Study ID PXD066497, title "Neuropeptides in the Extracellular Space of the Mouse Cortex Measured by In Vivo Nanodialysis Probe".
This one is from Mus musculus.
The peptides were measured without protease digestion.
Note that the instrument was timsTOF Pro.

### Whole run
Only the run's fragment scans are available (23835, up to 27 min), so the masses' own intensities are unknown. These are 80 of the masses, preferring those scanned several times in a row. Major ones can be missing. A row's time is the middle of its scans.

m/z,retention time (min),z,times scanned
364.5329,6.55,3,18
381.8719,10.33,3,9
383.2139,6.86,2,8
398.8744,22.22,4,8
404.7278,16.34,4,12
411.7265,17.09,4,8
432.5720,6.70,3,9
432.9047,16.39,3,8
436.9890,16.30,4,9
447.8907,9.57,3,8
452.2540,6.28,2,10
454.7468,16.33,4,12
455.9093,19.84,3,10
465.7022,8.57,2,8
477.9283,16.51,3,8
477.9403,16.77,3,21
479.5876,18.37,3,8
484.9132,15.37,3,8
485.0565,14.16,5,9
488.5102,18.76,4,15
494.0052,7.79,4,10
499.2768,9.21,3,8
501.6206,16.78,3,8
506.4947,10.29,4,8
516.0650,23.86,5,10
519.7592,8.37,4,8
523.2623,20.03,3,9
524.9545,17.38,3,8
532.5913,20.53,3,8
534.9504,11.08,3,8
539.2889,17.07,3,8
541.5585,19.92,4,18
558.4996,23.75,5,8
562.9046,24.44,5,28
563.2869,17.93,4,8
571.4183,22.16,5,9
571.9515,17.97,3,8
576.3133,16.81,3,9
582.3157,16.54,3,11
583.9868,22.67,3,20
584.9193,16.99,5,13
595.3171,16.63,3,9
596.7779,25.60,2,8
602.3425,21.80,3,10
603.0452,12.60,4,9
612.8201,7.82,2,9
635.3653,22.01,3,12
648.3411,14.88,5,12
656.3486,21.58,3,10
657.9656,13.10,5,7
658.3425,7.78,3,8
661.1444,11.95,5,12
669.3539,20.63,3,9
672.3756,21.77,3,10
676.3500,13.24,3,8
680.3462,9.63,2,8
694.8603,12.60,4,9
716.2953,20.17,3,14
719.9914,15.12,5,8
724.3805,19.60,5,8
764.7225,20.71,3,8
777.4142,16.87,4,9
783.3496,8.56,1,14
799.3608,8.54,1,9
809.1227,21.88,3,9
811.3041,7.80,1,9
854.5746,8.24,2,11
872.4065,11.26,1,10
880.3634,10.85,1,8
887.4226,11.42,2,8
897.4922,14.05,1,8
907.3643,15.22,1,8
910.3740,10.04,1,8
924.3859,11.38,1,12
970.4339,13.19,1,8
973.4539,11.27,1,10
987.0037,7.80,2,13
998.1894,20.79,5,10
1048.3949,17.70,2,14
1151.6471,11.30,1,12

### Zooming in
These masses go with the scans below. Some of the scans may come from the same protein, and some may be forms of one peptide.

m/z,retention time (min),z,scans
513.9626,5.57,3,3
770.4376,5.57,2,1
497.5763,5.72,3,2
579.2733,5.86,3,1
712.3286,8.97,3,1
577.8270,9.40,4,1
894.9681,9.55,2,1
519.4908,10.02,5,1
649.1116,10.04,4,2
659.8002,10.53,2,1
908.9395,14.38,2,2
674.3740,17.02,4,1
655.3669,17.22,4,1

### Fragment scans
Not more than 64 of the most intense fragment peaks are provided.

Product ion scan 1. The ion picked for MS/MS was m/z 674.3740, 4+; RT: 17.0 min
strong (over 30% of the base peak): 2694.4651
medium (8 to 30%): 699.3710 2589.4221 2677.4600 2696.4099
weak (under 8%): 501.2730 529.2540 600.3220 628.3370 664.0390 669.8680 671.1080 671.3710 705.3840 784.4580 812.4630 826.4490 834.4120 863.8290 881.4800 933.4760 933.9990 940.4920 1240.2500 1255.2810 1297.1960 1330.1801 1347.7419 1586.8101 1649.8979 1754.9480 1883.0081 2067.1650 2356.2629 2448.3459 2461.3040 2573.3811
Peak annotations: 705.3840 y7, 1754.9480 y15, 1883.0081 y16, 2067.1650 y18, 1297.1960 y23²⁺, 628.3370 b6, 699.3710 b7, 812.4630 b8, 664.0390 b17³⁺, 2589.4221 b23, 863.8290 b23³⁺, 1649.8979 y14-H2O, 784.4580 a8, 669.8680 prec-H2O⁴⁺, 1347.7419 prec²⁺, 2694.4651 prec
Possible peptides:
  TERAAVAIQSQFRKFQKKKAGSQS [90%]

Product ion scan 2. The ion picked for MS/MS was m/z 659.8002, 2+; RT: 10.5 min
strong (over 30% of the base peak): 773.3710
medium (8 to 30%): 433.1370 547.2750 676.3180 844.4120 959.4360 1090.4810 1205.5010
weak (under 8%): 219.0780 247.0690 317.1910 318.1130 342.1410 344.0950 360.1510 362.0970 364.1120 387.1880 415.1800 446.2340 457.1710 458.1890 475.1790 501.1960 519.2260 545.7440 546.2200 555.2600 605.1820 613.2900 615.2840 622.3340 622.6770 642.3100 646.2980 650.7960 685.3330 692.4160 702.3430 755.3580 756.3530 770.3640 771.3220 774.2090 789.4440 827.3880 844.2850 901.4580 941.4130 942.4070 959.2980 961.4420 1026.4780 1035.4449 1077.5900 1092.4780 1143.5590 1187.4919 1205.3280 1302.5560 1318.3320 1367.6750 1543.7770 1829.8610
Peak annotations: 317.1910 y3, 446.2340 y4, 547.2750 y5, 676.3180 y6, 773.3710 y7, 387.1880 y7²⁺, 844.4120 y8, 959.4360 y9, 1090.4810 y10, 545.7440 y10²⁺, 1205.5010 y11, 360.1510 b3, 475.1790 b4, 546.2200 b5, 615.2840 b11²⁺, 755.3580 y7-H2O, 756.3530 y7-NH3, 827.3880 y8-NH3, 941.4130 y9-H2O, 942.4070 y9-NH3, 1187.4919 y11-H2O, 342.1410 b3-H2O, 457.1710 b4-H2O, 650.7960 prec-H2O²⁺, 362.0970 DMD internal, 433.1370 DMDA internal, 613.2900 PETER internal
Possible peptides:
  IDMDAPETERAA [99%]

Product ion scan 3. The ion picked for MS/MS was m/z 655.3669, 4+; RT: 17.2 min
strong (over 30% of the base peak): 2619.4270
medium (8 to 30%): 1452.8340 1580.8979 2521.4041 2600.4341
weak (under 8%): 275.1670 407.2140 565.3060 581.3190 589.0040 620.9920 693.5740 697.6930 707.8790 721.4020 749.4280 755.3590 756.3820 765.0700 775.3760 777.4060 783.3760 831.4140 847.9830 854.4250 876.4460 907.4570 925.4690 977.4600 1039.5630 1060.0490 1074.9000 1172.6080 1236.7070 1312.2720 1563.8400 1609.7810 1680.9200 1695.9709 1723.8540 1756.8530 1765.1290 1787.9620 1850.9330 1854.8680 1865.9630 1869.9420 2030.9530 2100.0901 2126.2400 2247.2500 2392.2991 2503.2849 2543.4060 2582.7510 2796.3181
Peak annotations: 275.1670 y3, 1452.8340 y12, 1580.8979 y13, 589.0040 y15³⁺, 2392.2991 y21, 2521.4041 y22, 755.3590 b7, 854.4250 b8, 925.4690 b9, 1236.7070 b21²⁺, 2543.4060 b22, 1563.8400 y13-NH3, 907.4570 b9-H2O, 756.3820 b14-NH3²⁺
Possible peptides:
  PETERAAVAIQSQFRKFQKKKAG [90%]

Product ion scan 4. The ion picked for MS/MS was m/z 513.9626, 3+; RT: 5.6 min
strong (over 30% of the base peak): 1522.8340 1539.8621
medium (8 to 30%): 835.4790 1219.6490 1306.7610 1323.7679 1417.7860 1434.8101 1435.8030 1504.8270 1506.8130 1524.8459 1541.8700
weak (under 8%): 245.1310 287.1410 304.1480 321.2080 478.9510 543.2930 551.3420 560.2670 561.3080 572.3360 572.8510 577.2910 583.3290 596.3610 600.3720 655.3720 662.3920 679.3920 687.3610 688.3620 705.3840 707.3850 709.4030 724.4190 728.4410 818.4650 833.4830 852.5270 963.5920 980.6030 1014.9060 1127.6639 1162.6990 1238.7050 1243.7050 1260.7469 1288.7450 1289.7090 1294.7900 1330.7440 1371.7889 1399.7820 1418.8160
Peak annotations: 577.2910 y6, 705.3840 y7, 833.4830 y8, 707.3850 b5, 835.4790 b6, 963.5920 b7, 1162.6990 b9, 1306.7610 b11, 1434.8101 b12, 560.2670 y6-NH3, 687.3610 y7-H2O, 688.3620 y7-NH3, 1219.6490 y11-NH3, 818.4650 b6-NH3, 572.8510 b9-H2O²⁺, 1288.7450 b11-H2O, 1289.7090 b11-NH3, 1417.7860 b12-NH3, 709.4030 b12-NH3²⁺, 679.3920 a5, 1539.8621 prec
Possible peptides:
  FRKFQKKKAGSQS [99%]

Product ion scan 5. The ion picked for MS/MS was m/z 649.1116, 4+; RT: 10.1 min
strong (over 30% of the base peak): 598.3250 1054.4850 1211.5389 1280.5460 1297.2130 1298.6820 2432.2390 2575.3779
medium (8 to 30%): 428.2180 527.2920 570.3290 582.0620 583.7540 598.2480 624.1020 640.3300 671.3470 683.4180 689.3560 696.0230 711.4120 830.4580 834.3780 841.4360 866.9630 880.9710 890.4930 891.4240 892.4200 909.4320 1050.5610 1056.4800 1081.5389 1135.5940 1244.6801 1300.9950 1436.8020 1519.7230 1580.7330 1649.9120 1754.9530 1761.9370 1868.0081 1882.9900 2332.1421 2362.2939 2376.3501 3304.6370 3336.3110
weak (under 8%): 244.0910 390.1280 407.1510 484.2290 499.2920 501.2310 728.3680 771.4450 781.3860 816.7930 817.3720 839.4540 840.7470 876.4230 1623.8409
Compared with scan 1, the neutral mass is about 101.05 Da lighter. Shared peaks include that scan's y15 and y16. Shifted by that mass: that scan's b6 to 527.2920 (b5 here), b7 to 598.3250 (b6 here), b8 to 711.4120 (b7 here).
Peak annotations: 1754.9530 y15, 1882.9900 y16, 428.2180 b4, 527.2920 b5, 598.3250 b6, 711.4120 b7, 839.4540 b8, 880.9710 b15²⁺, 1244.6801 b22²⁺, 1649.9120 y14-H2O, 499.2920 a5, 570.3290 a6, 1297.2130 prec²⁺
Possible peptides:
  ERAAVAIQSQFRKFQKKKAGSQS [90%]

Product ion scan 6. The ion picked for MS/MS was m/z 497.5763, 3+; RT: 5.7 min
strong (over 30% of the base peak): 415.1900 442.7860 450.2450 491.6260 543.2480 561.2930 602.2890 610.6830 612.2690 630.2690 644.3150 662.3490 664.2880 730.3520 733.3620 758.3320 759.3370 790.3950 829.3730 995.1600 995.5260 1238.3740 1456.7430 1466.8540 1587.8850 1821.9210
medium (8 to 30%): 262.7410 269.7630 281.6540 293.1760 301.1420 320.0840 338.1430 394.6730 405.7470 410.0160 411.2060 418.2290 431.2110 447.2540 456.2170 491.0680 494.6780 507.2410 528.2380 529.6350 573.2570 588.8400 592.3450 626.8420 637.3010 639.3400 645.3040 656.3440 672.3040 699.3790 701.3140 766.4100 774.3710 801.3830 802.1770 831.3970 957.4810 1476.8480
Peak annotations: 447.2540 y4, 561.2930 y5, 662.3490 y6, 790.3950 y8, 415.1900 b3, 543.2480 b4, 630.2690 b5, 701.3140 b6, 758.3320 b7, 829.3730 b8, 612.2690 b5-H2O, 664.2880 b13-NH3²⁺, 801.3830 a8
Possible peptides:
  (+42.01)-SERQSAGATNGKDK [99%]

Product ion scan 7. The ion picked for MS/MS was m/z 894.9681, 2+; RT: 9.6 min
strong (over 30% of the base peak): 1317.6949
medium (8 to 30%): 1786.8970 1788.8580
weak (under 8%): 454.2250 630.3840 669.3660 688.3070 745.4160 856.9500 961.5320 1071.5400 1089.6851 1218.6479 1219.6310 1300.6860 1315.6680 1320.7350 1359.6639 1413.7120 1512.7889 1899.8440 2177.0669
Peak annotations: no ion series assigned
Possible peptides: none found

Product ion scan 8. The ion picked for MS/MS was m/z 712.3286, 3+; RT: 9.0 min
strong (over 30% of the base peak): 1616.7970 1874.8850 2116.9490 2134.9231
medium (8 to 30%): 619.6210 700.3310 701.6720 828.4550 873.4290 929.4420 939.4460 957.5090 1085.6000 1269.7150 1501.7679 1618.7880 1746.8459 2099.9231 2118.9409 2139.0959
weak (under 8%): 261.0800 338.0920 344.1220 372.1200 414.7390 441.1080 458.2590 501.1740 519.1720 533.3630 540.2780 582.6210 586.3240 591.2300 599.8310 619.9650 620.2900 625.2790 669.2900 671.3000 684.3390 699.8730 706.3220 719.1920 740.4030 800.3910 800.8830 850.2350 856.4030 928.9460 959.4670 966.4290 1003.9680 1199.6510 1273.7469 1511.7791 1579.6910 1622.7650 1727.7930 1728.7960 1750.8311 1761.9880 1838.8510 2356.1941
Peak annotations: 586.3240 y5, 828.4550 y7, 414.7390 y7²⁺, 957.5090 y8, 1085.6000 y9, 1269.7150 y11, 699.8730 y12²⁺, 1501.7679 y13, 1616.7970 y14, 873.4290 y15²⁺, 582.6210 y15³⁺, 1874.8850 y16, 519.1720 b4, 800.3910 y14-NH3²⁺, 1728.7960 y15-NH3, 928.9460 y16-H2O²⁺, 929.4420 y16-NH3²⁺, 372.1200 b3-H2O, 719.1920 b6-H2O, 706.3220 prec-H2O³⁺
Possible peptides:
  EMEEDCEAIKENKQRPVS [99%]

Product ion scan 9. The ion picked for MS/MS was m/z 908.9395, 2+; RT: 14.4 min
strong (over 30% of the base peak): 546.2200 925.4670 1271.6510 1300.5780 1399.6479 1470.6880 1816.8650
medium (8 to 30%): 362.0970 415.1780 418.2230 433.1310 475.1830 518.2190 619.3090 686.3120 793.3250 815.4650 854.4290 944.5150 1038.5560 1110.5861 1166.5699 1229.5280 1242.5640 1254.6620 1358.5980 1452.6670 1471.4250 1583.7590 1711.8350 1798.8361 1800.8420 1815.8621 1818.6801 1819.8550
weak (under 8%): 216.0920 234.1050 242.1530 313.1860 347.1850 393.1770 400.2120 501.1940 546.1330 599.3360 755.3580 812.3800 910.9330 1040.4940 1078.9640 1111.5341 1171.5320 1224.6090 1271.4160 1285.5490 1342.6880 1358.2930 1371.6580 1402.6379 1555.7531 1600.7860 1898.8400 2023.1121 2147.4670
Against scan 2, the neutral mass is about 498.28 Da heavier. The peaks in common include that scan's b4 and b5. Shifted by that mass: that scan's y3 to 815.4650 (y8 here), y4 to 944.5150 (y9 here), y7 to 1271.6510 (y12 here), y8 to 1342.6880 (y13 here).
Peak annotations: 234.1050 y2, 347.1850 y3, 418.2230 y4, 815.4650 y8, 944.5150 y9, 1271.6510 y12, 1342.6880 y13, 475.1830 b4, 546.2200 b5, 1229.5280 b11, 1300.5780 b12, 1399.6479 b13, 1470.6880 b14, 1583.7590 b15, 1711.8350 b16, 400.2120 y4-H2O, 1452.6670 b14-H2O, 1371.6580 a13, 1816.8650 prec, 313.1860 AIQ internal, 362.0970 DMD internal
Possible peptides:
  IDMDAPETERAAVAIQS [99%]

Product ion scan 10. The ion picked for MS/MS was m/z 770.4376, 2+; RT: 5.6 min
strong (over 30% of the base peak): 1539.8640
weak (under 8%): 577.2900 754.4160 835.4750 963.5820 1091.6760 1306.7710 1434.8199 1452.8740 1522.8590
Same neutral mass as scan 4, in a different charge state and at about the same time. The peaks in common include scan 4's b7, b11, b12 and y6.
Peak annotations: 577.2900 y6, 963.5820 b7, 1091.6760 b8, 1306.7710 b11, 1434.8199 b12, 1539.8640 prec
Possible peptides:
  FRKFQKKKAGSQS [90%]

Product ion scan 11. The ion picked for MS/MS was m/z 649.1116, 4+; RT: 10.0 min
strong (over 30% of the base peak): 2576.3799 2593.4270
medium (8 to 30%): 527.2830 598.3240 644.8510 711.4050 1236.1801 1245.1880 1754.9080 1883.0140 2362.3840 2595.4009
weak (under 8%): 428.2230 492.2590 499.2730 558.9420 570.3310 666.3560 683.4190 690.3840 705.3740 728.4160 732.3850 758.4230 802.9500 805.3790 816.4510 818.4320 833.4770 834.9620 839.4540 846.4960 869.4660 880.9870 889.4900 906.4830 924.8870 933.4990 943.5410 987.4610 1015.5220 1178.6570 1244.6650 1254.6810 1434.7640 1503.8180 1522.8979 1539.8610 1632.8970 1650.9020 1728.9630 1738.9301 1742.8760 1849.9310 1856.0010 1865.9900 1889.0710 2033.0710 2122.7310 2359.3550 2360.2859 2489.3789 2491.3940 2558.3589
Same precursor as scan 5 and at about the same time. The peaks in common include that scan's b4, b5, b6, b7, b8, b15²⁺, b22²⁺ and y16.
Peak annotations: 705.3740 y7, 833.4770 y8, 1539.8610 y13, 1883.0140 y16, 428.2230 b4, 527.2830 b5, 598.3240 b6, 711.4050 b7, 839.4540 b8, 1632.8970 b14, 880.9870 b15²⁺, 1889.0710 b16, 758.4230 b20³⁺, 2360.2859 b21, 1244.6650 b22²⁺, 816.4510 y8-NH3, 943.5410 y9-H2O, 1650.9020 y14-NH3, 869.4660 y15-NH3²⁺, 1865.9900 y16-NH3, 933.4990 y16-NH3²⁺, 1236.1801 b22-NH3²⁺, 570.3310 a6, 683.4190 a7, 644.8510 prec-NH3⁴⁺, 2593.4270 prec
Possible peptides:
  ERAAVAIQSQFRKFQKKKAGSQS [90%]

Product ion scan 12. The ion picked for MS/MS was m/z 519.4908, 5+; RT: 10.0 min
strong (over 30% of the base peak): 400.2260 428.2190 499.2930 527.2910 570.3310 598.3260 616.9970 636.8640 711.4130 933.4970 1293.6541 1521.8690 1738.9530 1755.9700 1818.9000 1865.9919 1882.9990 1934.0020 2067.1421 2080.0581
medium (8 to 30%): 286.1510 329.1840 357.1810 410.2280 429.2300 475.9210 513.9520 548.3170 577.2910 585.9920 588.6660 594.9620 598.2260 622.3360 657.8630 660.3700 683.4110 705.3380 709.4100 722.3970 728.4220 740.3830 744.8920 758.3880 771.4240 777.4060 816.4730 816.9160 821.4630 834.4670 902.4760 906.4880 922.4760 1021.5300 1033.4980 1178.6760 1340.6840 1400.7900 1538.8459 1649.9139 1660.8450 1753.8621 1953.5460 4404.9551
Same neutral mass as scan 5, at another charge and at about the same time. Recurring here: scan 5's b4, b5, b6, b7 and y16.
Peak annotations: 577.2910 y6, 513.9520 y13³⁺, 834.4670 y14²⁺, 1882.9990 y16, 2067.1421 y18, 286.1510 b2, 357.1810 b3, 428.2190 b4, 527.2910 b5, 598.3260 b6, 711.4130 b7, 1521.8690 y13-H2O, 1649.9139 y14-H2O, 1865.9919 y16-NH3, 933.4970 y16-NH3²⁺, 821.4630 b8-H2O, 1340.6840 b12-NH3, 400.2260 a4, 499.2930 a5, 570.3310 a6
Possible peptides:
  ERAAVAIQSQFRKFQKKKAGSQS [90%]

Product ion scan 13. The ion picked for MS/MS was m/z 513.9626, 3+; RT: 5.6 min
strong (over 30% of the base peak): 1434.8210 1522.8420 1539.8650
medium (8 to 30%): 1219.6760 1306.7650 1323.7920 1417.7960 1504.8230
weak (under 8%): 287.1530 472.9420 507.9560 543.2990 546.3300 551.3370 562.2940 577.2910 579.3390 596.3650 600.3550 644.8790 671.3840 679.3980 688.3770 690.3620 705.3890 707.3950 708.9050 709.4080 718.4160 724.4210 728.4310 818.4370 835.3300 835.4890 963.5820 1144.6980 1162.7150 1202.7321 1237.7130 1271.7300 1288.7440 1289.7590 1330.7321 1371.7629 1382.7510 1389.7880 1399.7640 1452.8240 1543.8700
Same precursor as scan 4 and at about the same time. Shared peaks include that scan's b5, b6, b7, b9, b11, b12, y6 and y7.
Peak annotations: 577.2910 y6, 705.3890 y7, 579.3390 b4, 707.3950 b5, 835.4890 b6, 963.5820 b7, 1162.7150 b9, 1306.7650 b11, 1434.8210 b12, 1219.6760 y11-NH3, 287.1530 b2-NH3, 690.3620 b5-NH3, 1144.6980 b9-H2O, 1288.7440 b11-H2O, 644.8790 b11-H2O²⁺, 1417.7960 b12-NH3, 708.9050 b12-H2O²⁺, 709.4080 b12-NH3²⁺, 679.3980 a5, 507.9560 prec-H2O³⁺, 1539.8650 prec
Possible peptides:
  FRKFQKKKAGSQS [99%]

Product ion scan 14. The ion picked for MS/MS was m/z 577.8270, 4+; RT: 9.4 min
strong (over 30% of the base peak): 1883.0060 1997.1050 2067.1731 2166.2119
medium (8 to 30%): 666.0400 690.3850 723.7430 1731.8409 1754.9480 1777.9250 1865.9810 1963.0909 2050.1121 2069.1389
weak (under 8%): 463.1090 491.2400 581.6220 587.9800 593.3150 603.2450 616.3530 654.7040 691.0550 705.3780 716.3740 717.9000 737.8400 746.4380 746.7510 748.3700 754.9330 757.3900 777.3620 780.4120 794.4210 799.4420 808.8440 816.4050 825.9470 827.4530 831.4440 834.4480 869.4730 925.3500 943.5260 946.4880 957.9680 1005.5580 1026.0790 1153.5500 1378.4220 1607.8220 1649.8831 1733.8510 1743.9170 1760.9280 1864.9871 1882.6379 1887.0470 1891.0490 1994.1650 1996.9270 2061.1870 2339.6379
Compared with scan 1, this peptide measures about 386.19 Da lighter. Shared peaks include scan 1's y7, y15, y16 and y18.
Peak annotations: 705.3780 y7, 1754.9480 y15, 1883.0060 y16, 666.0400 y17³⁺, 2067.1731 y18, 2166.2119 y19, 943.5260 y9-H2O, 1649.8831 y14-H2O, 825.9470 y14-NH3²⁺, 869.4730 y15-NH3²⁺, 1864.9871 y16-H2O, 1865.9810 y16-NH3, 2050.1121 y18-NH3
Possible peptides:
  AAVAIQSQFRKFQKKKAGSQS [90%]

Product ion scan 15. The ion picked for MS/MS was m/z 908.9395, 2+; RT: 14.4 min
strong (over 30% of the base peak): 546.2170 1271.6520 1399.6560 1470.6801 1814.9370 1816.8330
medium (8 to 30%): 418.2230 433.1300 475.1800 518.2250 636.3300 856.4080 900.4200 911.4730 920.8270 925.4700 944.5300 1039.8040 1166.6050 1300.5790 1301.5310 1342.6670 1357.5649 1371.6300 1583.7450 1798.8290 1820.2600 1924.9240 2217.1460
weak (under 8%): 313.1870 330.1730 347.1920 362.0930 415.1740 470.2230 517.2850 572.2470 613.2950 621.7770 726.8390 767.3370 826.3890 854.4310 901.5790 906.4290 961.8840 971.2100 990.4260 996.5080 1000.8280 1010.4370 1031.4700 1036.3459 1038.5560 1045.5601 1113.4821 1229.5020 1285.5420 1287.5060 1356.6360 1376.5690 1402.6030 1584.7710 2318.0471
Same precursor as scan 9 and at about the same time. Recurring here: that scan's b13, b14, b15, y3, y4, y9, y12 and y13.
Peak annotations: 347.1920 y3, 418.2230 y4, 517.2850 y5, 944.5300 y9, 1045.5601 y10, 1271.6520 y12, 636.3300 y12²⁺, 1342.6670 y13, 475.1800 b4, 546.2170 b5, 1300.5790 b12, 1399.6560 b13, 1470.6801 b14, 1583.7450 b15, 856.4080 b16²⁺, 726.8390 b14-H2O²⁺, 518.2250 a5, 900.4200 prec-NH3²⁺, 313.1870 AIQ internal, 613.2950 PETER internal
Possible peptides:
  IDMDAPETERAAVAIQS [99%]

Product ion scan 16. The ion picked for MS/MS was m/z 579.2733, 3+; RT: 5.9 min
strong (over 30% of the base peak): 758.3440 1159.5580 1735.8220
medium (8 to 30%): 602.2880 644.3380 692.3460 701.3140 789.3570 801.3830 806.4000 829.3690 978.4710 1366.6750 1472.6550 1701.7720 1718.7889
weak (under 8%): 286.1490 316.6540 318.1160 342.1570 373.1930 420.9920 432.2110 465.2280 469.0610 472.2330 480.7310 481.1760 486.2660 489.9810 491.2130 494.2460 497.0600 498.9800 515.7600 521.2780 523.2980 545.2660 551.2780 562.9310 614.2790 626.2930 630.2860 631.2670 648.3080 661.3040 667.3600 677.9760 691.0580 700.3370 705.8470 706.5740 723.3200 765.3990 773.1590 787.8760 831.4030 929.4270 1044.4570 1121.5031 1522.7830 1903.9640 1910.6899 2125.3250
Against scan 6, this peptide measures about 245.09 Da heavier. Shared peaks include scan 6's b6, b7 and b8. Moved by the same mass: scan 6's y4 to 692.3460 (y7 here), y5 to 806.4000 (y8 here).
Peak annotations: 692.3460 y7, 806.4000 y8, 978.4710 y10, 661.3040 y14²⁺, 630.2860 b5, 701.3140 b6, 758.3440 b7, 829.3690 b8, 1044.4570 b10, 789.3570 y8-NH3, 480.7310 y10-H2O²⁺, 545.2660 y12-NH3²⁺, 342.1570 b6-H2O²⁺
Possible peptides:
  (+42.01)-SERQSAGATNGKDKTSG [90%]

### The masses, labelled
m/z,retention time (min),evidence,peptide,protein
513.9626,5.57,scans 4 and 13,FRKFQKKKAGSQS,Pcp4
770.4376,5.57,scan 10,FRKFQKKKAGSQS,Pcp4
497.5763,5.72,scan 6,(+42.01)-SERQSAGATNGKDK,Pcp4
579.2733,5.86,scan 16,(+42.01)-SERQSAGATNGKDKTSG,Pcp4
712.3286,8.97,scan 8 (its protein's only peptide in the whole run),EMEEDCEAIKENKQRPVS,Fam177a1 (rests on one peptide)
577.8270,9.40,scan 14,AAVAIQSQFRKFQKKKAGSQS,Pcp4
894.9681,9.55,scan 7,unassigned,-
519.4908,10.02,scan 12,ERAAVAIQSQFRKFQKKKAGSQS,Pcp4
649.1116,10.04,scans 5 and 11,ERAAVAIQSQFRKFQKKKAGSQS,Pcp4
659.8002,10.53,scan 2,IDMDAPETERAA,Pcp4
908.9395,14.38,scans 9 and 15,IDMDAPETERAAVAIQS,Pcp4
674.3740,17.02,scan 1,TERAAVAIQSQFRKFQKKKAGSQS,Pcp4
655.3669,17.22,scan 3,PETERAAVAIQSQFRKFQKKKAG,Pcp4

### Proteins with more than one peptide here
- Scans 1, 2, 3, 4, 5, 6, 9, 10, 11, 12, 13, 14, 15 and 16: 9 peptides of Calmodulin regulator protein PCP4 (Pcp4, P63054). These scans cover residues 2-18 and 32-62 of its 62 residues.